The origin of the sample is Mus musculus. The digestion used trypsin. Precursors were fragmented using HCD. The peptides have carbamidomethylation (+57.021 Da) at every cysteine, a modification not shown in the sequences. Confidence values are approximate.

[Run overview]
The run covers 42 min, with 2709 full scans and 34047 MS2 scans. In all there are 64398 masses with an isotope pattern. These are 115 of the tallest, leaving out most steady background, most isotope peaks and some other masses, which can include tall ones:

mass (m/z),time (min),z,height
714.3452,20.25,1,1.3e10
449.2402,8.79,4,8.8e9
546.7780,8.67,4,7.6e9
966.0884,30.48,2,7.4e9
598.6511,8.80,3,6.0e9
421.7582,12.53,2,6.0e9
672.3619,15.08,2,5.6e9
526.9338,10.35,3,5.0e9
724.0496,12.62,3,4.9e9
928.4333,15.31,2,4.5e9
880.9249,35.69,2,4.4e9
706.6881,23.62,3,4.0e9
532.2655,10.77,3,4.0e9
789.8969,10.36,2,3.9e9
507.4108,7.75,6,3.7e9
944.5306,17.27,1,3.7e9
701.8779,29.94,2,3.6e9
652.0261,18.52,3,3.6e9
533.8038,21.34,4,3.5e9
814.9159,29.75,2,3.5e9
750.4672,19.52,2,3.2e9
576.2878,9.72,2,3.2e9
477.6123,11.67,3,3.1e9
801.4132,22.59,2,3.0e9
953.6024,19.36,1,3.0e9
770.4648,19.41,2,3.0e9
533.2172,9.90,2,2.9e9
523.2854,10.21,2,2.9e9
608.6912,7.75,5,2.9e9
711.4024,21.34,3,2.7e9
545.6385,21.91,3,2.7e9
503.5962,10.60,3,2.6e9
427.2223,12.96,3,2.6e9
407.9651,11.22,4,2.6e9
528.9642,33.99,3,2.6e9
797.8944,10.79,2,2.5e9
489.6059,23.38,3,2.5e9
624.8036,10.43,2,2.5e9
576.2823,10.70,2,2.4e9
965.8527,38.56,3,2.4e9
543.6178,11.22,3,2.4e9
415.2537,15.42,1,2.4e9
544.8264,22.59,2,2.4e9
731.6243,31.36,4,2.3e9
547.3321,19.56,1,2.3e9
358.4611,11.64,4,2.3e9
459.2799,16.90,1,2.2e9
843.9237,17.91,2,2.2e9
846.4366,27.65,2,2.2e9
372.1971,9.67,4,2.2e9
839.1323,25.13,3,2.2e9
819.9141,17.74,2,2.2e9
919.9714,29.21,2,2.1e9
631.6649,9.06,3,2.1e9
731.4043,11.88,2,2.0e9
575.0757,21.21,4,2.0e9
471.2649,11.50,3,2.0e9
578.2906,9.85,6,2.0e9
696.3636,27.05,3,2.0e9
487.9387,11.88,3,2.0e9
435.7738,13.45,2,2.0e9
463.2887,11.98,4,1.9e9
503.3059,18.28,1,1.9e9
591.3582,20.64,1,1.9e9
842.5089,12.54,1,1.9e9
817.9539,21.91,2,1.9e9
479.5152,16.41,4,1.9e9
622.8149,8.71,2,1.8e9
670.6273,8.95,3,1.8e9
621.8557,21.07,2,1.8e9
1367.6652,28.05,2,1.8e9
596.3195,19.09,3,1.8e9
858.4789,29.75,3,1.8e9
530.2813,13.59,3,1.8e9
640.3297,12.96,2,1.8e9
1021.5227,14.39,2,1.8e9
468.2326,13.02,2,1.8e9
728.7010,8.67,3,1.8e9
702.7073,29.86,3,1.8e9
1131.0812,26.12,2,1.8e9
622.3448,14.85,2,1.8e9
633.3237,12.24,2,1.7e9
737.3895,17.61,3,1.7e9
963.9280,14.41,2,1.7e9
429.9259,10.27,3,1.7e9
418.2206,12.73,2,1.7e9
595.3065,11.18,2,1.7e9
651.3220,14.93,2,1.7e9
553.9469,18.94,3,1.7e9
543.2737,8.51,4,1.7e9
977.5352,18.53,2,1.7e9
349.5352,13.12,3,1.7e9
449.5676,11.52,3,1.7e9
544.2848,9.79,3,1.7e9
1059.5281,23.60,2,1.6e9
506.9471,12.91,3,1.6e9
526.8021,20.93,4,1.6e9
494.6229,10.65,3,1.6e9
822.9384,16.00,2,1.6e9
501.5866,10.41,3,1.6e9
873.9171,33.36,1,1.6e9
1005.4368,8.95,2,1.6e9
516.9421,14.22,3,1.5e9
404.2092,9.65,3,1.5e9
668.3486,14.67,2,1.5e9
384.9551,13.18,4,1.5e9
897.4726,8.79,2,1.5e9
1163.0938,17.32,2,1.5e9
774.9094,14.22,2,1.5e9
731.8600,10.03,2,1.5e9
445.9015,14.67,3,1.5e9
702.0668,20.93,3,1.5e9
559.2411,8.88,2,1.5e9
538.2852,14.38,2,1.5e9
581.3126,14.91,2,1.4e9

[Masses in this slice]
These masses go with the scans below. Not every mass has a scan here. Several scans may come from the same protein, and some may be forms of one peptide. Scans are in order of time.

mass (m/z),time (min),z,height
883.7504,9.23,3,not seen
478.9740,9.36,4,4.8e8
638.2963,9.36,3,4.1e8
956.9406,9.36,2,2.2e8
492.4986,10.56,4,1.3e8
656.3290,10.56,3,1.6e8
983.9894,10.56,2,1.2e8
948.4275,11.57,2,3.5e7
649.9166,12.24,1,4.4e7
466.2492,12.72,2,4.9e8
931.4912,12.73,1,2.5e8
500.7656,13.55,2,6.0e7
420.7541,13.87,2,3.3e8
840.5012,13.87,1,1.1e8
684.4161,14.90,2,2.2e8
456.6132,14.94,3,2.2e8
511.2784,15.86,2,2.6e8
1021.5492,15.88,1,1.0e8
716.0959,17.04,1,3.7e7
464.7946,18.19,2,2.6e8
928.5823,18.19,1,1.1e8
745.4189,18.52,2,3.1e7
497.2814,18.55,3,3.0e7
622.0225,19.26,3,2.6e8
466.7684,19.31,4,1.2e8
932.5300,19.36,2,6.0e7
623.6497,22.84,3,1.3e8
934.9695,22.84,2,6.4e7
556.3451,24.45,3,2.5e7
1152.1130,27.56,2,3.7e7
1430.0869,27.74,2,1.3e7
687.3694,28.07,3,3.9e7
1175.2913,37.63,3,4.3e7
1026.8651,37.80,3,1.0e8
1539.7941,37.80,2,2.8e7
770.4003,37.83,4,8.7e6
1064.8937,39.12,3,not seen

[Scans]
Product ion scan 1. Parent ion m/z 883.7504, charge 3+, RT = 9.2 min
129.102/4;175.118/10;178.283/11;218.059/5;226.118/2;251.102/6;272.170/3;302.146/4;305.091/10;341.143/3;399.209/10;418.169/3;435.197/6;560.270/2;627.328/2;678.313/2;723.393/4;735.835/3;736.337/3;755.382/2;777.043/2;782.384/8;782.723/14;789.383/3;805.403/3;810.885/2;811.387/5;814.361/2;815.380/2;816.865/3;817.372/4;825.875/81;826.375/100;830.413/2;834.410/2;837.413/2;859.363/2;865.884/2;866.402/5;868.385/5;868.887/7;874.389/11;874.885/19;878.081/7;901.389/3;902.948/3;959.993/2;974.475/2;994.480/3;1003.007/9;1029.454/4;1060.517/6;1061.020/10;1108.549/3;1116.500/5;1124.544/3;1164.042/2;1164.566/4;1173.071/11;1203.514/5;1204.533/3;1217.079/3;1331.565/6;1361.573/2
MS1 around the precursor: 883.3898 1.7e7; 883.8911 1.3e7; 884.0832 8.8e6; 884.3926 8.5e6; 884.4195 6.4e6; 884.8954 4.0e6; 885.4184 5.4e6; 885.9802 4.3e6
First choice: CGSPQDSLMSRPANQHKQIDSHR
Chance of being right: 90%
Fragment assignments:
175.118: y(1)
218.059: b(2)
305.091: b(3)
341.143: int(PQD)
399.209: y(3)
755.382: y(6)
782.384: y(20)+++
782.723: y(20)+++ M+1
874.885: b(16)-H2O++
878.081: prec-NH3+++
902.948: y(15)++
1003.007: y(17)++
1060.517: y(18)++
1061.020: y(18)++ M+1
1124.544: y(19)++
1164.566: y(20)-NH3++
1173.071: y(20)++
Probably co-isolated: DYRQSSGASSSSFSSGR (2+), giving b(3) 435.197, y(8) 814.361, y(11) 1029.454, y(13) 1203.514

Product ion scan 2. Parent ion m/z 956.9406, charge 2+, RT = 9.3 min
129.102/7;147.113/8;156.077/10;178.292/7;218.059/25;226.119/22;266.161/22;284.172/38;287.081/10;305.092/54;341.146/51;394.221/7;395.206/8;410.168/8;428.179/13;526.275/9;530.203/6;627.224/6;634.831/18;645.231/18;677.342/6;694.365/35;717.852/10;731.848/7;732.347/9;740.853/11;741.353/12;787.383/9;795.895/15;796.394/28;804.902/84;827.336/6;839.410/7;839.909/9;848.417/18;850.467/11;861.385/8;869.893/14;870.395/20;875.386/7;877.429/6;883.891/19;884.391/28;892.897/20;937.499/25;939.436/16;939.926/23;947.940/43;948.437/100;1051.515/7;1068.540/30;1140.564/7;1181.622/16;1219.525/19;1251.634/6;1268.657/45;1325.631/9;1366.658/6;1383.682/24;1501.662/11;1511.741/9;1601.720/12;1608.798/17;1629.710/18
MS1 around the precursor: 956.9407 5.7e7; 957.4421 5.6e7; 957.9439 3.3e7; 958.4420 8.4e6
Against scan 1, this peptide measures about 736.36 Da lighter. Recurring here: scan 1's b(2) and b(3). Moved by the same mass, divided by the ion's charge: that scan's y(17)++ to 634.831 (y(11)++ here), y(20)++ to 804.902 (y(14)++ here).
First choice: CGSPQDSLMSRPANQHK
Chance of being right: 99%
Fragment assignments:
129.102: y(1)-H2O
147.113: y(1)
218.059: b(2)
226.119: int(PQ)
266.161: y(2)-H2O
284.172: y(2)
287.081: b(3)-H2O
305.092: b(3)
341.146: int(PQD)
394.221: y(3)-H2O
395.206: y(3)-NH3
428.179: int(SPQD)
526.275: y(4)
530.203: b(5)
627.224: b(6)-H2O
634.831: y(11)++
645.231: b(6)
677.342: y(6)-NH3
694.365: y(6)
795.895: y(14)-H2O++
796.394: y(14)-NH3++
804.902: y(14)++
827.336: b(8)-H2O
839.410: y(15)-H2O++
839.909: y(15)-NH3++
848.417: y(15)++
850.467: y(7)
883.891: b(16)++
884.391: b(16)++ M+1
937.499: y(8)
947.940: prec-H2O++
948.437: prec-NH3++
1051.515: y(9)-NH3
1068.540: y(9)
1181.622: y(10)
1219.525: b(11)
1251.634: y(11)-NH3
1268.657: y(11)
1366.658: y(12)-NH3
1383.682: y(12)
1501.662: b(14)
1511.741: y(13)
1601.720: a(15)
1608.798: y(14)
1629.710: b(15)

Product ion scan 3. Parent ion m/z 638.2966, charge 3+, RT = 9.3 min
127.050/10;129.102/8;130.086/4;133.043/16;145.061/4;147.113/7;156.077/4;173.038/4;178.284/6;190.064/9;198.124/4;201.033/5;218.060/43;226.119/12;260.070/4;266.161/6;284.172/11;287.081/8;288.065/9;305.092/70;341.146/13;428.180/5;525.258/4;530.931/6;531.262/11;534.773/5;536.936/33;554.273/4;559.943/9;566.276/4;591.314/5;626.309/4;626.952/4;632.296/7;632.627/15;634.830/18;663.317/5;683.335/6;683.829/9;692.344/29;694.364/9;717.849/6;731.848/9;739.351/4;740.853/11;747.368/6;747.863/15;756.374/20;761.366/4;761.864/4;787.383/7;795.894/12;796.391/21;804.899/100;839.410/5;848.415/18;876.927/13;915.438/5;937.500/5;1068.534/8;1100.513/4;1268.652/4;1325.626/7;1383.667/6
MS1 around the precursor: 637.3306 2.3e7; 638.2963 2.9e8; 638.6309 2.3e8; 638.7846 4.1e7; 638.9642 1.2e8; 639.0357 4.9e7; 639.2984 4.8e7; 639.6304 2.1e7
The same neutral mass as scan 2, in a different charge state and at about the same time. The peaks in common include scan 2's y(2), y(6), y(8), y(9), y(11), y(11)++, y(14)++ and y(15)++.
First choice: CGSPQDSLMSRPANQHK
Chance of being right: 99%
Fragment assignments:
127.050: int(GS-H2O)
129.102: y(1)-H2O
130.086: y(1)-NH3
133.043: a(1)
145.061: int(GS)
147.113: y(1)
190.064: a(2)
198.124: int(PQ-CO)
218.060: b(2)
226.119: int(PQ)
266.161: y(2)-H2O
284.172: y(2)
287.081: b(3)-H2O
305.092: b(3)
341.146: int(PQD)
428.180: int(SPQD)
534.773: y(9)++
536.936: y(14)+++
591.314: y(10)++
632.296: prec-H2O+++
632.627: prec-NH3+++
634.830: y(11)++
683.335: y(12)-H2O++
683.829: y(12)-NH3++
692.344: y(12)++
694.364: y(6)
747.368: y(13)-H2O++
747.863: y(13)-NH3++
756.374: y(13)++
795.894: y(14)-H2O++
796.391: y(14)-NH3++
804.899: y(14)++
839.410: y(15)-H2O++
848.415: y(15)++
876.927: y(16)++
937.500: y(8)
1068.534: y(9)
1268.652: y(11)

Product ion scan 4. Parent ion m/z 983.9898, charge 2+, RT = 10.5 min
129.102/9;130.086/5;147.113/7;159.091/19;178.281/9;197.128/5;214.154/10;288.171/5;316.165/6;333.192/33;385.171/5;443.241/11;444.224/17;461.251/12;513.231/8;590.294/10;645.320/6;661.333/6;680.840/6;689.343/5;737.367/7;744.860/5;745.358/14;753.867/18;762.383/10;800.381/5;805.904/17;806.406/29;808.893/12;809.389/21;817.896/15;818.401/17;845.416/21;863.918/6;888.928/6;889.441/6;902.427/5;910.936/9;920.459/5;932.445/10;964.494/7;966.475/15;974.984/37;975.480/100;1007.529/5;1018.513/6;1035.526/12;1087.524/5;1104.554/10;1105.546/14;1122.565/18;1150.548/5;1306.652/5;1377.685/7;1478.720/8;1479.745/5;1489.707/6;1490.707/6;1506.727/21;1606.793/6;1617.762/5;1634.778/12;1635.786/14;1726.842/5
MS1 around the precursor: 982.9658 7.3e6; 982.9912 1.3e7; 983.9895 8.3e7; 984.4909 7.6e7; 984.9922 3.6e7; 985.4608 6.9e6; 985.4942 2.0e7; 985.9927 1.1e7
First choice: QIDSHRVQASPSAEQWK
Chance of being right: 99%
Fragment assignments:
129.102: y(1)-H2O
130.086: y(1)-NH3
147.113: y(1)
159.091: W immonium
214.154: a(2)
316.165: y(2)-NH3
333.192: y(2)
385.171: int(PSAE)
443.241: y(3)-H2O
444.224: y(3)-NH3
461.251: y(3)
513.231: int(PSAEQ)
590.294: y(4)
645.320: b(12)-NH3++
661.333: y(5)
680.840: b(13)-NH3++
689.343: b(13)++
737.367: b(6)
744.860: b(14)-H2O++
745.358: b(14)-NH3++
753.867: b(14)++
762.383: y(13)++
805.904: y(14)++
806.406: y(14)++ M+1
808.893: b(15)-H2O++
809.389: b(15)-NH3++
817.896: b(15)++
818.401: b(15)++ M+1
845.416: y(7)
902.427: b(16)-NH3++
910.936: b(16)++
932.445: y(8)
964.494: b(8)
974.984: prec-H2O++
975.480: prec-NH3++
1018.513: b(9)-NH3
1035.526: b(9)
1104.554: b(10)-H2O
1105.546: b(10)-NH3
1122.565: b(10)
1306.652: b(12)
1377.685: b(13)
1489.707: b(14)-NH3
1490.707: b(14)-NH3 M+1
1506.727: b(14)
1606.793: a(15)
1617.762: b(15)-NH3
1634.778: b(15)
1635.786: b(15) M+1

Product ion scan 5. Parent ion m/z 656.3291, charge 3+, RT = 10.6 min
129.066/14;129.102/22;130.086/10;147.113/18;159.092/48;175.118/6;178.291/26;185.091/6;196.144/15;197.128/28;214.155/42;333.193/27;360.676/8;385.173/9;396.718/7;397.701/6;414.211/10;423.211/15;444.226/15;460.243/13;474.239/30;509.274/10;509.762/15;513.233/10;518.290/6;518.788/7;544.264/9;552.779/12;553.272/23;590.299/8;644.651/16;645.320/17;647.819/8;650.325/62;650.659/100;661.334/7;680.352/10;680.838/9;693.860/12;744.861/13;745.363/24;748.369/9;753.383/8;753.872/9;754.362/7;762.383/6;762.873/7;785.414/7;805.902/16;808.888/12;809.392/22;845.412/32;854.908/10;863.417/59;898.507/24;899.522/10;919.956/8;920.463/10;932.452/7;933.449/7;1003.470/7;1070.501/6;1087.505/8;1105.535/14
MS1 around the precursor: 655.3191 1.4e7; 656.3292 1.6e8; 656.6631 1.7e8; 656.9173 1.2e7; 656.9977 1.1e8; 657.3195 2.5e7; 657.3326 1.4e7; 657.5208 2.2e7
The same neutral mass as scan 4, in a different charge state and at about the same time. Recurring here: that scan's y(1), y(2), y(4), y(5), y(7), y(8), y(13)++ and y(14)++.
First choice: QIDSHRVQASPSAEQWK
Chance of being right: 99%
Fragment assignments:
129.102: y(1)-H2O
130.086: y(1)-NH3
147.113: y(1)
159.092: W immonium
185.091: int(SP)
214.155: a(2)
333.193: y(2)
360.676: b(6)-NH3++
385.173: int(PSAE)
414.211: y(7)-H2O++
423.211: y(7)++
444.226: y(3)-NH3
474.239: b(8)-NH3++
509.274: b(9)-H2O++
509.762: b(9)-NH3++
513.233: int(PSAEQ)
552.779: b(10)-H2O++
553.272: b(10)-NH3++
590.299: y(4)
645.320: b(12)-NH3++
650.325: prec-H2O+++
650.659: prec-NH3+++
661.334: y(5)
680.352: b(13)-H2O++
680.838: b(13)-NH3++
693.860: y(12)++
744.861: b(14)-H2O++
745.363: b(14)-NH3++
748.369: y(6)
753.383: y(13)-H2O++
753.872: b(14)++
762.383: y(13)++
805.902: y(14)++
808.888: b(15)-H2O++
809.392: b(15)-NH3++
845.412: y(7)
854.908: y(15)-NH3++
863.417: y(15)++
919.956: y(16)++
920.463: y(16)++ M+1
932.452: y(8)
933.449: y(8) M+1
1003.470: y(9)
1105.535: b(10)-NH3

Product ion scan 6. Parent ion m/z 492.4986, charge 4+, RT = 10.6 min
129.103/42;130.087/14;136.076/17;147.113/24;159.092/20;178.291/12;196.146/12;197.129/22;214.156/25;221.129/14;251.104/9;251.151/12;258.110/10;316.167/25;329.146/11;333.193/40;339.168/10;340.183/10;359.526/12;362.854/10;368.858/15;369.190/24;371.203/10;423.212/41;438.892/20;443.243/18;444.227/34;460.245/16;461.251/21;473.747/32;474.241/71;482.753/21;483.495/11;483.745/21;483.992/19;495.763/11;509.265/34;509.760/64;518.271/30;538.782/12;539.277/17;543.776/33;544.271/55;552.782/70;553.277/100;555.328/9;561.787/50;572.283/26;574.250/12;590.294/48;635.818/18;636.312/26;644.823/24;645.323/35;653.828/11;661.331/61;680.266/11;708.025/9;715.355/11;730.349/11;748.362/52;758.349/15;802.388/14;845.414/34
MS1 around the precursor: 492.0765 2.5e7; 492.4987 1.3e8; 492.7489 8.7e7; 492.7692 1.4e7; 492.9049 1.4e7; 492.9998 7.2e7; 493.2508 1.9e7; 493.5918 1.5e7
The same neutral mass as scan 5, in a different charge state and at about the same time. Shared peaks include scan 5's y(1), y(2), y(4), y(5), y(6), y(7) and y(7)++.
First choice: QIDSHRVQASPSAEQWK
Chance of being right: 99%
Fragment assignments:
129.103: y(1)-H2O
130.087: y(1)-NH3
147.113: y(1)
159.092: W immonium
214.156: a(2)
258.110: int(EQ)
316.167: y(2)-NH3
329.146: int(AEQ)
333.193: y(2)
339.168: b(3)-H2O
369.190: b(6)++
423.212: y(7)++
443.243: y(3)-H2O
444.227: y(3)-NH3
461.251: y(3)
473.747: b(8)-H2O++
474.241: b(8)-NH3++
482.753: b(8)++
509.265: b(9)-H2O++
509.760: b(9)-NH3++
518.271: b(9)++
552.782: b(10)-H2O++
553.277: b(10)-NH3++
561.787: b(10)++
572.283: y(4)-H2O
590.294: y(4)
644.823: b(12)-H2O++
645.323: b(12)-H2O++ M+1
653.828: b(12)++
661.331: y(5)
730.349: y(6)-H2O
748.362: y(6)
845.414: y(7)

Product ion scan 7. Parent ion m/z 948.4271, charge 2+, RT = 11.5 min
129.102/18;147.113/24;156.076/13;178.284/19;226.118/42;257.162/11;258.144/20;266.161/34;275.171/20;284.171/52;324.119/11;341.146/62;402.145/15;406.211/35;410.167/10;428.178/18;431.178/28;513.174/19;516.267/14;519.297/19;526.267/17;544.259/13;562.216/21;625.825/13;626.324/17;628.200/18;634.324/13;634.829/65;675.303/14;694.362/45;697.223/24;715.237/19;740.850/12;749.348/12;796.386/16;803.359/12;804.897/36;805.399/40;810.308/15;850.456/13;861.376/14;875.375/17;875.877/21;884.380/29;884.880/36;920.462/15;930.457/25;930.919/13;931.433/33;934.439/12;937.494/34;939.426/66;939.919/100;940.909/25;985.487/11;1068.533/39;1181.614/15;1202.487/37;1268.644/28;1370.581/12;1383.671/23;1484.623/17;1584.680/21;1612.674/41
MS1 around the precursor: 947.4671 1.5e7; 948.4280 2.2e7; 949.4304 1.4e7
Against scan 2, the neutral mass is about 17.03 Da lighter. The peaks in common include that scan's y(6), y(7), y(8), y(9), y(10), y(11), y(11)++ and y(12). Shifted by that mass: that scan's b(5) to 513.174, b(6) to 628.200, b(11) to 1202.487, b(14) to 1484.623, b(15) to 1612.674.
First choice: CGSPQ[-17.0265]DSLMSRPANQHK
Chance of being right: 70%
Fragment assignments:
129.102: y(1)-H2O
147.113: y(1)
266.161: y(2)-H2O
284.171: y(2)
324.119: int(PQ[-17.0265]D)
402.145: b(4)
513.174: b(5)
526.267: y(4)
625.825: y(11)-H2O++
626.324: y(11)-NH3++
628.200: b(6)
634.829: y(11)++
694.362: y(6)
697.223: b(7)-H2O
715.237: b(7)
796.386: y(14)++
810.308: b(8)-H2O
850.456: y(7)
875.375: b(16)++
875.877: b(16)++ M+1
920.462: y(8)-NH3
937.494: y(8)
939.426: prec-H2O++
939.919: prec-NH3++
1068.533: y(9)
1181.614: y(10)
1202.487: b(11)
1268.644: y(11)
1370.581: b(13)
1383.671: y(12)
1484.623: b(14)
1584.680: a(15)
1612.674: b(15)

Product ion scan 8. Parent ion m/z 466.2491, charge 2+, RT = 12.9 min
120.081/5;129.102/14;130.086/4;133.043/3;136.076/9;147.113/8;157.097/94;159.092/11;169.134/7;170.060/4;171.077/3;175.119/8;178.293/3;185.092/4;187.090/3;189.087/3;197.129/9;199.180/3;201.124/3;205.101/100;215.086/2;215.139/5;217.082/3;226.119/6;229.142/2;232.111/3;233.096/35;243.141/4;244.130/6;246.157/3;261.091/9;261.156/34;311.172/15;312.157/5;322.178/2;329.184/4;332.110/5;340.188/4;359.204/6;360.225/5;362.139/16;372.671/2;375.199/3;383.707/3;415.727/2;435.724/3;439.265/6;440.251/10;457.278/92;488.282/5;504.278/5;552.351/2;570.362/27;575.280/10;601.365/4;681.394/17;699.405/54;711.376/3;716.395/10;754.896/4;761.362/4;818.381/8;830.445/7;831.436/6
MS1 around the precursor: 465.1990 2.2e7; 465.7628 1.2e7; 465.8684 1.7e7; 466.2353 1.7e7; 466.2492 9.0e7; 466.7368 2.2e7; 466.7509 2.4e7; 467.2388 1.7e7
First choice: TMELPVNK
Chance of being right: 99%
Fragment assignments:
129.102: y(1)-H2O
130.086: y(1)-NH3
147.113: y(1)
169.134: int(PV-CO)
197.129: int(PV)
205.101: a(2)
215.086: b(2)-H2O
229.142: y(4)++
233.096: b(2)
244.130: y(2)-NH3
261.091: int(ME)
261.156: y(2)
311.172: int(PVN)
322.178: int(ELP-H2O)
340.188: int(ELP)
360.225: y(3)
362.139: b(3)
415.727: y(7)++
439.265: y(4)-H2O
440.251: y(4)-NH3
457.278: y(4)
570.362: y(5)
681.394: y(6)-H2O
699.405: y(6)
830.445: y(7)

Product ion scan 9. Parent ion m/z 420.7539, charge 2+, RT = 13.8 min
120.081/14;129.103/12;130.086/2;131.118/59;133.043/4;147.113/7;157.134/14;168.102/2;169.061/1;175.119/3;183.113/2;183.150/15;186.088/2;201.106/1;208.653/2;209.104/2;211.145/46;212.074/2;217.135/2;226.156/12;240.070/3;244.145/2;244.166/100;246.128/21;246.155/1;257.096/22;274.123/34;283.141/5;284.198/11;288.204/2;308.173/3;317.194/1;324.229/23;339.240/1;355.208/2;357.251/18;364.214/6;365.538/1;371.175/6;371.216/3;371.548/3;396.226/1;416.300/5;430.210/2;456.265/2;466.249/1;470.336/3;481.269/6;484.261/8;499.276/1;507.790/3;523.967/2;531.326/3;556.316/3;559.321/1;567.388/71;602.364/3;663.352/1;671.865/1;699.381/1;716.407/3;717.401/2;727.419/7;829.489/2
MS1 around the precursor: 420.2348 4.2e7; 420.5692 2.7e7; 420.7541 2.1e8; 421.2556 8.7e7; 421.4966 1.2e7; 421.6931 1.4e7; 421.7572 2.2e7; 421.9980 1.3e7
First choice: LCPIIPK
Chance of being right: 99%
Fragment assignments:
129.103: y(1)-H2O
130.086: y(1)-NH3
133.043: C(cam) immonium
147.113: y(1)
183.150: int(PI-CO)
211.145: int(PI)
226.156: y(2)-H2O
244.166: y(2)
246.128: a(2)
274.123: b(2)
284.198: y(5)++
324.229: int(PII)
339.240: y(3)-H2O
357.251: y(3)
364.214: y(6)++
371.175: b(3)
456.265: a(4)
466.249: b(4)-H2O
470.336: y(4)
484.261: b(4)
567.388: y(5)
727.419: y(6)
Probably co-isolated: FPGQLNADLRK (3+), giving y(3) 416.300, b(4) 430.210, y(4) 531.326, y(5) 602.364, y(6) 716.407, y(7) 829.489

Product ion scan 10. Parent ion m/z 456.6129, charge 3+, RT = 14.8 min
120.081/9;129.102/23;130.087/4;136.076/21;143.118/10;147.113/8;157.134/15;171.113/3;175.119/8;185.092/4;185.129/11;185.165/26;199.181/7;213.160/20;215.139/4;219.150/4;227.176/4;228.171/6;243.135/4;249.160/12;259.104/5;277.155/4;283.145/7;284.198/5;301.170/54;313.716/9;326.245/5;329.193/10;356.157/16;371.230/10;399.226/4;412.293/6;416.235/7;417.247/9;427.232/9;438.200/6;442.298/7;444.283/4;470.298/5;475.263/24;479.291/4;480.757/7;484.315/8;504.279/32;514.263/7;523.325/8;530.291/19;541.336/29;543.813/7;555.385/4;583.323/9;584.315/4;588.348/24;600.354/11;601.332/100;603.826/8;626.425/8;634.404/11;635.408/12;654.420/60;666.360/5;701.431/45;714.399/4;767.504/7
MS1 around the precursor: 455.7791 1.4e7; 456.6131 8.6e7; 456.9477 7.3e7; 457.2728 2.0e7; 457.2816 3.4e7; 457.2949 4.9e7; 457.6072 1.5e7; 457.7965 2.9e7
First choice: ALVKEILPSGNVK
Chance of being right: 99%
Fragment assignments:
129.102: y(1)-H2O
130.087: y(1)-NH3
147.113: y(1)
157.134: a(2)
185.092: int(PS)
185.129: b(2)
199.181: int(IL-CO)
215.139: int(EI-CO)
227.176: int(IL)
228.171: y(2)-H2O
243.135: int(EI)
259.104: int(SGN)
284.198: b(3)
301.170: y(6)++
356.157: int(PSGN)
371.230: int(KEI)
412.293: b(4)
417.247: y(4)
470.298: int(LVKE)
484.315: int(KEIL)
504.279: y(5)
523.325: b(5)-H2O
541.336: b(5)
583.323: y(6)-H2O
601.332: y(6)
626.425: a(6)
654.420: b(6)
767.504: b(7)
Probably co-isolated: LVIITAGAR (2+), giving y(1) 175.119, b(2) 213.160, b(3) 326.245, y(5) 475.263, y(6) 588.348, y(7) 701.431

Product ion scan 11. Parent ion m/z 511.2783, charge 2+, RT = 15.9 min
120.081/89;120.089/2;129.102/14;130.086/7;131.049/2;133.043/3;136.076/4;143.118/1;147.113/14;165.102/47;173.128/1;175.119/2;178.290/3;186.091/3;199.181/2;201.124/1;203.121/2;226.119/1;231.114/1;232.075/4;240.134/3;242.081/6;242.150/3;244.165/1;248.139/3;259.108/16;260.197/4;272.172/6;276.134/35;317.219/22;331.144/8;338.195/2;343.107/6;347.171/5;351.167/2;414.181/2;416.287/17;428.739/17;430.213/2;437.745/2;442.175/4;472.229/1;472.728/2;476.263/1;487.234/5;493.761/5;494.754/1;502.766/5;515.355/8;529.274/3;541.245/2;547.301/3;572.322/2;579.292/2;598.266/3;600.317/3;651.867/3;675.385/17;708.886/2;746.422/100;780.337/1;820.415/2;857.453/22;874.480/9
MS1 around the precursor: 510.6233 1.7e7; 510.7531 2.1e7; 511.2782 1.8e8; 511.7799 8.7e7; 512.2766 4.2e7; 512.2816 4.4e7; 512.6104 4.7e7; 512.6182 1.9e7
First choice: FQACVVGLK
Chance of being right: 99%
Fragment assignments:
120.081: F immonium
129.102: y(1)-H2O
130.086: y(1)-NH3
133.043: C(cam) immonium
147.113: y(1)
232.075: int(AC)
248.139: a(2)
259.108: b(2)-NH3
260.197: y(2)
276.134: b(2)
317.219: y(3)
331.144: int(ACV)
338.195: y(6)++
347.171: b(3)
416.287: y(4)
430.213: int(ACVV)
437.745: y(8)++
502.766: prec-NH3++
515.355: y(5)
675.385: y(6)
746.422: y(7)
857.453: y(8)-NH3
874.480: y(8)

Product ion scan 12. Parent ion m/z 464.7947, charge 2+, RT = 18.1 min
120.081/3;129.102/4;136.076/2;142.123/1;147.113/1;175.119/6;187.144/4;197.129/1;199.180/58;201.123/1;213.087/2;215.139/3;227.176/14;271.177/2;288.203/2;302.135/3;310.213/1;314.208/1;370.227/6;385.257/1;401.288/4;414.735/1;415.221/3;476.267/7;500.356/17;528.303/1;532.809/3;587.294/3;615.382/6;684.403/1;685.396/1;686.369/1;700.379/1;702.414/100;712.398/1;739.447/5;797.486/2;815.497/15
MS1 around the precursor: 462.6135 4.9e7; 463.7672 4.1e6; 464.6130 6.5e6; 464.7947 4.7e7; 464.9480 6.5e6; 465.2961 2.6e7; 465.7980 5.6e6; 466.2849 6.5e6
First choice: IISDVLIR
Chance of being right: 99%
Fragment assignments:
175.119: y(1)
199.180: a(2)
201.123: int(IS)
227.176: b(2)
271.177: y(2)-NH3
288.203: y(2)
302.135: int(SDV)
314.208: b(3)
401.288: y(3)
415.221: int(ISDV)
500.356: y(4)
528.303: b(5)
615.382: y(5)
684.403: y(6)-H2O
702.414: y(6)
797.486: y(7)-H2O
815.497: y(7)

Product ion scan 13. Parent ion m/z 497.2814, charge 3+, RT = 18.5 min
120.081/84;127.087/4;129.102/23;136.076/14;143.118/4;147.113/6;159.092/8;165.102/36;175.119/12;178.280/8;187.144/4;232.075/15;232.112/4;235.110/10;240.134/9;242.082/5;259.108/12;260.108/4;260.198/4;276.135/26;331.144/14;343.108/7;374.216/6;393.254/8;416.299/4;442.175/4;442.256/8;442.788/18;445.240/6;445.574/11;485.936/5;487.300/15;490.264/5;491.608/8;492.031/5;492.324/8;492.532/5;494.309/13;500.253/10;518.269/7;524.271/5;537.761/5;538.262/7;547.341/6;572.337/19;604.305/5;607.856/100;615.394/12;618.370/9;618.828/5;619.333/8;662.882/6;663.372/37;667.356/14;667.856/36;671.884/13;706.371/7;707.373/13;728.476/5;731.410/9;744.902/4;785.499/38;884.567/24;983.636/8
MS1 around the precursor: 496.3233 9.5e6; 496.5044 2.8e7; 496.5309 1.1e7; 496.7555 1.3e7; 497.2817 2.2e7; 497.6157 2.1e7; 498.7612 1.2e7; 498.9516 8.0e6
Against scan 11, this peptide measures about 468.28 Da heavier. The peaks in common include that scan's b(2). Shifted by that mass: that scan's y(1) to 615.394 (y(5) here), y(2) to 728.476 (y(6) here), y(3) to 785.499 (y(7) here), y(4) to 884.567 (y(8) here), y(5) to 983.636 (y(9) here).
First choice: FQACVVGLKLQAR
Chance of being right: 99%
Fragment assignments:
120.081: F immonium
175.119: y(1)
232.075: int(AC)
232.112: int(CV-CO)
259.108: b(2)-NH3
260.108: int(CV)
276.135: b(2)
331.144: int(ACV)
374.216: y(3)
393.254: y(7)++
442.788: y(8)++
487.300: y(4)
491.608: prec-NH3+++
492.324: y(9)++
572.337: y(10)++
607.856: y(11)++
615.394: y(5)
663.372: y(12)-NH3++
671.884: y(12)++
728.476: y(6)
785.499: y(7)
884.567: y(8)
983.636: y(9)

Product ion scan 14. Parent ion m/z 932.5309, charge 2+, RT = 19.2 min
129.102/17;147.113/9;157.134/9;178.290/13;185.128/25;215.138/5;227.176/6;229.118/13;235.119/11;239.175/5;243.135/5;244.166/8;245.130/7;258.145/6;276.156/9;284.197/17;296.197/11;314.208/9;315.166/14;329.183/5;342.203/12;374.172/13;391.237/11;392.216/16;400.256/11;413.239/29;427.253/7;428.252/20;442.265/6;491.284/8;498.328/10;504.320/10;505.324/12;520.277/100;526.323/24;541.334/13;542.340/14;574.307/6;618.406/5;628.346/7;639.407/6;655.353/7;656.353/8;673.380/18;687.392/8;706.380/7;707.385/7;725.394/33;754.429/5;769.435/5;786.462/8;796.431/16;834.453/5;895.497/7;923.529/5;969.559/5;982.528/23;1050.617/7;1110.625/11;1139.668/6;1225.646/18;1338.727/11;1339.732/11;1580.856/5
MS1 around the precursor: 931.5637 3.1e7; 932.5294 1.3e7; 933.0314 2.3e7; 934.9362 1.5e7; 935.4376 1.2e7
First choice: ALVELIDKSVAPHVSASK
Chance of being right: 99%
Fragment assignments:
129.102: y(1)-H2O
147.113: y(1)
157.134: a(2)
185.128: b(2)
215.138: int(EL-CO)
227.176: int(LI)
229.118: int(VE)
235.119: int(PH)
243.135: int(EL)
258.145: int(SVA)
284.197: b(3)
342.203: int(LVE)
392.216: y(4)
413.239: b(4)
491.284: y(5)
498.328: a(5)
526.323: b(5)
628.346: y(6)
639.407: b(6)
687.392: b(13)++
707.385: y(7)-H2O
725.394: y(7)
754.429: b(7)
796.431: y(8)
895.497: y(9)
923.529: prec-H2O++
969.559: b(9)
982.528: y(10)
1050.617: b(10)-H2O
1110.625: y(11)
1139.668: b(11)
1225.646: y(12)
1338.727: y(13)
1339.732: y(13) M+1
1580.856: y(15)

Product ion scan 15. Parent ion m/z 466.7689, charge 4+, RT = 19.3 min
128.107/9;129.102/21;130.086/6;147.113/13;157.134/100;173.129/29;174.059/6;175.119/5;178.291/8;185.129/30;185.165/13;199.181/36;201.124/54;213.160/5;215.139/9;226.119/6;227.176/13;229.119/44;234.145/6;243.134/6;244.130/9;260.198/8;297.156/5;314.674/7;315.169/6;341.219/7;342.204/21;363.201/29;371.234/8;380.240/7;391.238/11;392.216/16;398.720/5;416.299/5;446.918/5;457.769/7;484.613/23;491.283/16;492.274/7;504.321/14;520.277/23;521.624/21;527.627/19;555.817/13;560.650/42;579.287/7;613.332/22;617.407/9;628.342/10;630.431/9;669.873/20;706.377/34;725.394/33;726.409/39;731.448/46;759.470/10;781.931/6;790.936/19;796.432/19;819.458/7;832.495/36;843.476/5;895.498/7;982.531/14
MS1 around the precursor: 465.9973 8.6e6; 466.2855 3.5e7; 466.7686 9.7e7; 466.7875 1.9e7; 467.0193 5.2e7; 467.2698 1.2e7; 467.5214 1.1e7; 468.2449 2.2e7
Same neutral mass as scan 14, in a different charge state and at about the same time. Recurring here: that scan's y(1), y(4), y(5), y(6), y(7), y(8), y(9) and y(10).
First choice: ALVELIDKSVAPHVSASK
Chance of being right: 99%
Fragment assignments:
129.102: y(1)-H2O
130.086: y(1)-NH3
147.113: y(1)
157.134: a(2)
185.129: b(2)
185.165: int(LV-CO)
199.181: int(LI-CO)
201.124: int(VE-CO)
213.160: int(LV)
215.139: int(EL-CO)
227.176: int(LI)
229.119: int(VE)
234.145: y(2)
243.134: int(EL)
244.130: int(DK)
314.674: y(6)++
342.204: int(LVE)
363.201: y(7)++
392.216: y(4)
398.720: y(8)++
446.918: y(13)+++
484.613: y(14)+++
491.283: y(5)
527.627: y(15)+++
555.817: y(11)++
560.650: y(16)+++
579.287: int(PHVSAS)
613.332: y(12)++
628.342: y(6)
669.873: y(13)++
725.394: y(7)
726.409: y(14)++
781.931: y(15)-H2O++
790.936: y(15)++
796.432: y(8)
895.498: y(9)
982.531: y(10)

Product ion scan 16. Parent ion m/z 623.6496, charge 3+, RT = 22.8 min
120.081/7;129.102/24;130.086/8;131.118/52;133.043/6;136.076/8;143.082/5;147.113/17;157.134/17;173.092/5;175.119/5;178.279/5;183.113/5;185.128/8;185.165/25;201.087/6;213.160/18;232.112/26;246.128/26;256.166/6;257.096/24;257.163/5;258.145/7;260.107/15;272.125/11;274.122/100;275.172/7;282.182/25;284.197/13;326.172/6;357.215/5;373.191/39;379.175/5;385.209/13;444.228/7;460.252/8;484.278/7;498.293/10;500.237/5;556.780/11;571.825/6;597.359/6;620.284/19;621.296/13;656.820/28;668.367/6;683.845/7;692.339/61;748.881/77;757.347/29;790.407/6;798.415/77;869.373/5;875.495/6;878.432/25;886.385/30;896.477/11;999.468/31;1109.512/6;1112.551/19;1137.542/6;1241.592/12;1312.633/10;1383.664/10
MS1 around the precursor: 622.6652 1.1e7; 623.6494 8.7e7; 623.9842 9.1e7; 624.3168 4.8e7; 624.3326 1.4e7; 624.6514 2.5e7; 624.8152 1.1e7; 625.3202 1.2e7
First choice: LCVLAAELLEHCNAQK
Chance of being right: 99%
Fragment assignments:
129.102: y(1)-H2O
130.086: y(1)-NH3
133.043: C(cam) immonium
143.082: int(AA)
147.113: y(1)
157.134: int(LA-CO)
173.092: int(AE-CO)
185.128: int(LA)
185.165: int(VL-CO)
201.087: int(AE)
213.160: int(VL)
232.112: int(CV-CO)
246.128: a(2)
256.166: int(LAA)
257.163: y(2)-H2O
258.145: y(2)-NH3
260.107: int(CV)
272.125: int(AAE)
274.122: b(2)
275.172: y(2)
284.197: int(VLA)
373.191: b(3)
379.175: y(6)++
385.209: int(LAAE)
444.228: int(CVLA)
460.252: y(4)
500.237: y(8)++
556.780: y(9)++
620.284: y(5)
621.296: y(10)++
656.820: y(11)++
692.339: y(12)++
748.881: y(13)++
757.347: y(6)
798.415: y(14)++
878.432: y(15)++
886.385: y(7)
999.468: y(8)
1112.551: y(9)
1241.592: y(10)
1312.633: y(11)
1383.664: y(12)

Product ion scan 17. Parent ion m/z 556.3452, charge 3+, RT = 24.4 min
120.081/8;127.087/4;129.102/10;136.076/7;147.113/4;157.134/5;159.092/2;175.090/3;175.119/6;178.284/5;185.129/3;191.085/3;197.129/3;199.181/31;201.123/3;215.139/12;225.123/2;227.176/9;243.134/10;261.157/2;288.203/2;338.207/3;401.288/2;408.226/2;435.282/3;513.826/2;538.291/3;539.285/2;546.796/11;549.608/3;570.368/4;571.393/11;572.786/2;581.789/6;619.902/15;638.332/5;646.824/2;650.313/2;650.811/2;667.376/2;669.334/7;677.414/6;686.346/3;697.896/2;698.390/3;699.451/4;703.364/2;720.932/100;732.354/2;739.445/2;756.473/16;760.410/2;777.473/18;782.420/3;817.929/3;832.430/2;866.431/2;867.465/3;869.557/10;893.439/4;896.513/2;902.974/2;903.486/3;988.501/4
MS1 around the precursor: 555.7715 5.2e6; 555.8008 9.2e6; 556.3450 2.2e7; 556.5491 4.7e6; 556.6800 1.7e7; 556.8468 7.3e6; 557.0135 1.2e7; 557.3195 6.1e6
Against scan 12, this peptide measures about 738.44 Da heavier. Recurring here: scan 12's b(2), y(1) and y(2).
First choice: IISDVLIREQLVLR
Chance of being right: 99%
Fragment assignments:
175.119: y(1)
199.181: a(2)
201.123: int(IS)
227.176: b(2)
288.203: y(2)
513.826: y(8)++
570.368: y(9)++
619.902: y(10)++
677.414: y(11)++
720.932: y(12)++
739.445: y(6)-H2O
777.473: y(13)++

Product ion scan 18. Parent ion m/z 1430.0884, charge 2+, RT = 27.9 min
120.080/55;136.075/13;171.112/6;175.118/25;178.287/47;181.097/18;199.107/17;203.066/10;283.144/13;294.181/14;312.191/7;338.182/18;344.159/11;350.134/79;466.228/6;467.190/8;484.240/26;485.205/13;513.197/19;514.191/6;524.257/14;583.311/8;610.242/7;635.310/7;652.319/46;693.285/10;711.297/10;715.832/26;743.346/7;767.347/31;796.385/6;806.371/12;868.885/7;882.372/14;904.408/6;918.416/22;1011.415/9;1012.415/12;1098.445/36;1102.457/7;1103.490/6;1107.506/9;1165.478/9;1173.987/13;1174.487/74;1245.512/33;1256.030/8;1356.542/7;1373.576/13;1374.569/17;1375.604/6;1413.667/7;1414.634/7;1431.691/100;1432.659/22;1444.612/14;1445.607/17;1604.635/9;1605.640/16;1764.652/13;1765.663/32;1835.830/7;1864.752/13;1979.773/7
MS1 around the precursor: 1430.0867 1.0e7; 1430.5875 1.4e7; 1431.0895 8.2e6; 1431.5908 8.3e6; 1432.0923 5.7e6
First choice: SDFYPTIGDVCCAQFSEDDQWYR
Chance of being right: 99%
Fragment assignments:
120.080: F immonium
136.075: Y immonium
171.112: int(IG)
175.118: y(1)
181.097: int(PT-H2O)
199.107: int(PT)
203.066: b(2)
294.181: int(PTI-H2O)
312.191: int(PTI)
338.182: y(2)
350.134: b(3)
484.240: int(PTIGD)
485.205: a(4)
513.197: b(4)
524.257: y(3)
583.311: int(PTIGDV)
652.319: y(4)
693.285: b(6)-H2O
711.297: b(6)
767.347: y(5)
806.371: b(7)-H2O
882.372: y(6)
1011.415: y(7)
1098.445: y(8)
1165.478: y(19)-NH3++
1173.987: y(19)++
1245.512: y(9)
1356.542: y(10)-NH3
1373.576: y(10)
1374.569: y(10) M+1
1444.612: y(11)
1445.607: y(11) M+1
1604.635: y(12)
1605.640: y(12) M+1

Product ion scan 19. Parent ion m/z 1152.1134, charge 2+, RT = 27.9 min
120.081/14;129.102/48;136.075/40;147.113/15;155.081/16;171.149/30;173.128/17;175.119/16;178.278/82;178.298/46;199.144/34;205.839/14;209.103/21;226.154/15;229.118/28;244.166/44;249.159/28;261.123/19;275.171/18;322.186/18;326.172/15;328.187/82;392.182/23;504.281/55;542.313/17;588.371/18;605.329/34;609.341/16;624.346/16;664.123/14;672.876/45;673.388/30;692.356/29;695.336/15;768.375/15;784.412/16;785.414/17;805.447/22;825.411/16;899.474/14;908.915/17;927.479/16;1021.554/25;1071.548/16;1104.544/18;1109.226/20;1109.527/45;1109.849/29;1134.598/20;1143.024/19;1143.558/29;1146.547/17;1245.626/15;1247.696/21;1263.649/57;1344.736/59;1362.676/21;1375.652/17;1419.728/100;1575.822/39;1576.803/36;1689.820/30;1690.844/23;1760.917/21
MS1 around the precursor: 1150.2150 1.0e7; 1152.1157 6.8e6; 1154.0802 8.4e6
First choice: VVEITANGVGVELTDLSTPYPK via the M+1 peak
Chance of being right: 80%
Also possible: VVEITAN[+0.9840]GVGVELTDLSTPYPK [15%]
Deamidation and a 13C precursor both add about 1 Da.
Fragment assignments, assuming the first:
129.102: y(1)-H2O
136.075: Y immonium
147.113: y(1)
171.149: a(2)
199.144: b(2)
226.154: y(2)-H2O
244.166: y(2)
328.187: b(3)
504.281: y(4)
542.313: b(5)
605.329: y(5)
692.356: y(6)
784.412: b(8)
785.414: b(8) M+1
805.447: y(7)
1021.554: b(11)-H2O
1134.598: y(10)
1245.626: y(11)-H2O
1263.649: y(11)
1419.728: y(13)
1575.822: y(15)
1760.917: y(17)

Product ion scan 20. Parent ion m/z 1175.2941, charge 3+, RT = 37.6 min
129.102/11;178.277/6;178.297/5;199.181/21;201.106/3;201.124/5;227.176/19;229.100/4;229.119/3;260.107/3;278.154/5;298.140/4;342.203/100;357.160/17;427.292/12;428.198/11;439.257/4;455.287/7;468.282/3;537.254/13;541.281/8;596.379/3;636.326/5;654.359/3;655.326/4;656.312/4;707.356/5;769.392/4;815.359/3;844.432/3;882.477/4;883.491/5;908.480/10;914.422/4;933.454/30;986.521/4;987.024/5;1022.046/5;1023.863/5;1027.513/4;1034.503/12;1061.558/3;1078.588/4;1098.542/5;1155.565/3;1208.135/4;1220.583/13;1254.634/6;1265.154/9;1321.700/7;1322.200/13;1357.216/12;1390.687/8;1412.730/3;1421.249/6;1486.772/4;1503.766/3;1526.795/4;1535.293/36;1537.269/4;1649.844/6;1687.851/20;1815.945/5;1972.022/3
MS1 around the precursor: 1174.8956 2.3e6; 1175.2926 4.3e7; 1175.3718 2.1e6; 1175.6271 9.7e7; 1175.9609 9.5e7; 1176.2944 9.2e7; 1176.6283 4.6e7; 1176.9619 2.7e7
First choice: LLDLPMQALNCVLAGVKPSLGIWTPEAVCVMK
Chance of being right: 99%
Fragment assignments:
129.102: y(1)-H2O
199.181: a(2)
201.106: int(PM-CO)
201.124: int(SL)
227.176: b(2)
229.100: int(PM)
229.119: int(LD)
260.107: int(MQ)
278.154: y(2)
298.140: int(PEA)
342.203: b(3)
357.160: int(PMQ)
427.292: a(4)
428.198: int(PMQA)
439.257: int(LDLP)
455.287: b(4)
468.282: int(PSLGI)
537.254: y(4)
541.281: int(PMQAL)
636.326: y(5)
654.359: int(PSLGIW)
655.326: int(PMQALN)
656.312: int(PEAVCV)
707.356: y(6)
844.432: y(15)++
882.477: b(8)
908.480: y(16)++
933.454: y(8)
986.521: y(18)++
987.024: y(18)++ M+1
1022.046: y(19)++
1034.503: y(9)
1061.558: y(29)+++
1078.588: y(20)++
1208.135: y(22)++
1220.583: y(10)
1265.154: y(23)++
1321.700: y(24)++
1322.200: y(24)++ M+1
1357.216: y(25)++
1390.687: y(12)
1412.730: y(26)-NH3++
1421.249: y(26)++
1486.772: y(27)++
1503.766: y(13)
1535.293: y(28)++
1687.851: y(15)
1815.945: y(16)

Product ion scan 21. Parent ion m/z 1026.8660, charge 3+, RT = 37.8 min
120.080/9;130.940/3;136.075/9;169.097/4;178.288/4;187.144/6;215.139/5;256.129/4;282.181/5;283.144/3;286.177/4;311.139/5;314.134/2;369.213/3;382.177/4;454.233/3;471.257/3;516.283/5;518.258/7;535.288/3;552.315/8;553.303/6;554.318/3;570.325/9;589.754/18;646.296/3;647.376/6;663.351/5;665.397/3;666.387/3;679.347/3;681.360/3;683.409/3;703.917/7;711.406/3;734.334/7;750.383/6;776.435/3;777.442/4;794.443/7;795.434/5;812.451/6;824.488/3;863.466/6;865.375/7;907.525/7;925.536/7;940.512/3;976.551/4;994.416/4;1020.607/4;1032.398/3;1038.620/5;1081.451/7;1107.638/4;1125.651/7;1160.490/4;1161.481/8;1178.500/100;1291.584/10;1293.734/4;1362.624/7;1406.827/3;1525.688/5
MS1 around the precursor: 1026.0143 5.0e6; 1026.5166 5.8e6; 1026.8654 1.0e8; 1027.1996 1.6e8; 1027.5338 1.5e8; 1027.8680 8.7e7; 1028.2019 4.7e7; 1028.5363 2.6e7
First choice: TIAANVLEIISPALFYAIPSEMSENQEK
Chance of being right: 99%
Fragment assignments:
120.080: F immonium
136.075: Y immonium
169.097: int(PA)
187.144: a(2)
215.139: b(2)
256.129: int(SPA)
282.181: int(PAL)
283.144: int(FY-CO)
286.177: b(3)
311.139: int(FY)
314.134: int(PSE)
369.213: int(ISPA)
382.177: int(FYA)
454.233: b(5)-NH3
471.257: b(5)
518.258: y(4)
552.315: b(6)-H2O
553.303: b(6)-NH3
570.325: b(6)
589.754: y(10)++
646.296: y(11)++
663.351: int(PALFYA)
665.397: b(7)-H2O
666.387: b(7)-NH3
683.409: b(7)
734.334: y(6)
794.443: b(8)-H2O
812.451: b(8)
865.375: y(7)
907.525: b(9)-H2O
925.536: b(9)
994.416: y(8)
1020.607: b(10)-H2O
1038.620: b(10)
1081.451: y(9)
1107.638: b(11)-H2O
1125.651: b(11)
1160.490: y(10)-H2O
1161.481: y(10)-NH3
1178.500: y(10)
1291.584: y(11)
1293.734: b(13)
1362.624: y(12)
1406.827: b(14)
1525.688: y(13)

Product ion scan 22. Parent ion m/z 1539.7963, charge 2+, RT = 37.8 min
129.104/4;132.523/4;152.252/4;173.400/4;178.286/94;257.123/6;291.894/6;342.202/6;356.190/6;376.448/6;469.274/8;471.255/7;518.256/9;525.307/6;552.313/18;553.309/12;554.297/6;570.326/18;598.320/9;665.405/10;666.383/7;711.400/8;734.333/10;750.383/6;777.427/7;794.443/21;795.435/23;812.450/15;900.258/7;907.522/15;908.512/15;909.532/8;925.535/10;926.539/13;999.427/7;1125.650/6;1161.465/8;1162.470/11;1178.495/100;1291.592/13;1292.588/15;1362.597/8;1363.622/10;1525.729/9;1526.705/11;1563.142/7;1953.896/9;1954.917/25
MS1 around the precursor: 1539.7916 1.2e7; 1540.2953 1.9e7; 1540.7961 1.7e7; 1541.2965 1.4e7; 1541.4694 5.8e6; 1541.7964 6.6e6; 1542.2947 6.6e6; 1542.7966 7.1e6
Same neutral mass as scan 21, in a different charge state and at about the same time. Shared peaks include that scan's b(6), b(8), b(9), b(11), y(4), y(6), y(10) and y(11).
First choice: TIAANVLEIISPALFYAIPSEMSENQEK
Chance of being right: 90%
Fragment assignments:
129.104: y(1)-H2O
257.123: int(AAN)
342.202: int(VLE)
356.190: int(AANV)
471.255: b(5)
518.256: y(4)
552.313: b(6)-H2O
570.326: b(6)
665.405: b(7)-H2O
666.383: b(7)-NH3
734.333: y(6)
794.443: b(8)-H2O
795.435: b(8)-NH3
812.450: b(8)
907.522: b(9)-H2O
908.512: b(9)-NH3
925.535: b(9)
1125.650: b(11)
1161.465: y(10)-NH3
1162.470: y(10)-NH3 M+1
1178.495: y(10)
1291.592: y(11)
1292.588: y(11) M+1
1953.896: y(17)

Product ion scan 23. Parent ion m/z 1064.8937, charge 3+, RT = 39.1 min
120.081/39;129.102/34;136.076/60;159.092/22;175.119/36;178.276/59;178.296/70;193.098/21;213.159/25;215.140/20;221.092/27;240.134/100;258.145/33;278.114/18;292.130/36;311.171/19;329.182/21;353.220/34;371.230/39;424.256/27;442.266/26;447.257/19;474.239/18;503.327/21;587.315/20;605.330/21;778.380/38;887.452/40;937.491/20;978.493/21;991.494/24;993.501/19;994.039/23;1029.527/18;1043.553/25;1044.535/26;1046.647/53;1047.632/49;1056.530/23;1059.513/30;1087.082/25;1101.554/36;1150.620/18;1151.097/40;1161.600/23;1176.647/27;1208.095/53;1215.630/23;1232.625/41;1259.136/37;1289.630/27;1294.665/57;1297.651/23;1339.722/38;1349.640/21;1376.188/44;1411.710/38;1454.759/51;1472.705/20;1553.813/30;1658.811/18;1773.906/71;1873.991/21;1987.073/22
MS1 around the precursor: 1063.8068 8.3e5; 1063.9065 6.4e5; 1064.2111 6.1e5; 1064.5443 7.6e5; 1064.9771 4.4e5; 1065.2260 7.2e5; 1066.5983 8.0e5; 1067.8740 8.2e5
First choice: ASVLAYASEESVLVGYVDYGNFEILSLKR
Chance of being right: 90%
Fragment assignments:
120.081: F immonium
136.076: Y immonium
175.119: y(1)
193.098: int(GY-CO)
213.159: int(VL)
221.092: int(GY)
240.134: b(3)-H2O
258.145: b(3)
353.220: b(4)-H2O
371.230: b(4)
424.256: b(5)-H2O
442.266: b(5)
447.257: int(VLAY)
503.327: y(4)
587.315: b(6)-H2O
605.330: b(6)
887.452: y(15)++
1151.097: y(20)++
1215.630: y(21)++
1259.136: y(22)++
1294.665: y(23)++
1339.722: y(11)
1376.188: y(24)++
1411.710: y(25)++
1454.759: y(12)
1553.813: y(13)
1773.906: y(15)

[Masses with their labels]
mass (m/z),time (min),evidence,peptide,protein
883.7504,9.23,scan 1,CGSPQDSLMSRPANQHKQIDSHR,Tdrd1
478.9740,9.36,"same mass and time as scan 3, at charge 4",CGSPQDSLMSRPANQHK,Tdrd1
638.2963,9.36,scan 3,CGSPQDSLMSRPANQHK,Tdrd1
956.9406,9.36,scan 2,CGSPQDSLMSRPANQHK,Tdrd1
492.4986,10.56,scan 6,QIDSHRVQASPSAEQWK,Tdrd1
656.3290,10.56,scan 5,QIDSHRVQASPSAEQWK,Tdrd1
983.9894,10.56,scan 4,QIDSHRVQASPSAEQWK,Tdrd1
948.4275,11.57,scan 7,CGSPQ[-17.0265]DSLMSRPANQHK (uncertain),"Tdrd1, if the peptide is right"
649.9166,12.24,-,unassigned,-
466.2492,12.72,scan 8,TMELPVNK,Tdrd1
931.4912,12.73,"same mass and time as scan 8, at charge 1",TMELPVNK,Tdrd1
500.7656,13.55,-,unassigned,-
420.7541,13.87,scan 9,LCPIIPK,Tdrd1
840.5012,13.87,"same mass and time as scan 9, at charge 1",LCPIIPK,Tdrd1
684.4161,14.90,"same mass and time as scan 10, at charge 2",ALVKEILPSGNVK,Tdrd1
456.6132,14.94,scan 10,ALVKEILPSGNVK,Tdrd1
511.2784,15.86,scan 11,FQACVVGLK,Tdrd1
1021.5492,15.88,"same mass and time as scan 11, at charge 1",FQACVVGLK,Tdrd1
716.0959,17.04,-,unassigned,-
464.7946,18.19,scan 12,IISDVLIR,Tdrd1
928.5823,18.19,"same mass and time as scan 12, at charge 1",IISDVLIR,Tdrd1
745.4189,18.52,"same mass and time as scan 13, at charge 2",FQACVVGLKLQAR,Tdrd1
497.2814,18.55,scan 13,FQACVVGLKLQAR,Tdrd1
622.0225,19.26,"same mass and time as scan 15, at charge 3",ALVELIDKSVAPHVSASK,Tdrd1
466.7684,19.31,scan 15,ALVELIDKSVAPHVSASK,Tdrd1
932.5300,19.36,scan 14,ALVELIDKSVAPHVSASK,Tdrd1
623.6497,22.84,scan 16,LCVLAAELLEHCNAQK,Tdrd1
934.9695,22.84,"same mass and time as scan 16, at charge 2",LCVLAAELLEHCNAQK,Tdrd1
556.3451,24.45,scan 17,IISDVLIREQLVLR,Tdrd1
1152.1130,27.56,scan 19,VVEITANGVGVELTDLSTPYPK via the M+1 peak (uncertain),Tdrd1
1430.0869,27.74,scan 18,SDFYPTIGDVCCAQFSEDDQWYR,Tdrd1
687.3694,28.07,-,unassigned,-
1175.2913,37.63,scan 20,LLDLPMQALNCVLAGVKPSLGIWTPEAVCVMK,Tdrd1
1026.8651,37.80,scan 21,TIAANVLEIISPALFYAIPSEMSENQEK,Tdrd1
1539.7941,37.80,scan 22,TIAANVLEIISPALFYAIPSEMSENQEK,Tdrd1
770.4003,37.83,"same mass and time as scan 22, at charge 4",TIAANVLEIISPALFYAIPSEMSENQEK,Tdrd1
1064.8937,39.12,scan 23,ASVLAYASEESVLVGYVDYGNFEILSLKR,Tdrd1

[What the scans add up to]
- Scans 1, 2, 3, 4, 5, 6, 8, 9, 10, 11, 12, 13, 14, 15, 16, 17, 18, 19, 20, 21, 22 and 23: 17 peptides of Tudor domain-containing protein 1 (Tdrd1, Q99MV1). These scans cover residues 533-623, 643-660, 776-788 and 842-976 of its 1172 residues. Scan 7 may belong here too.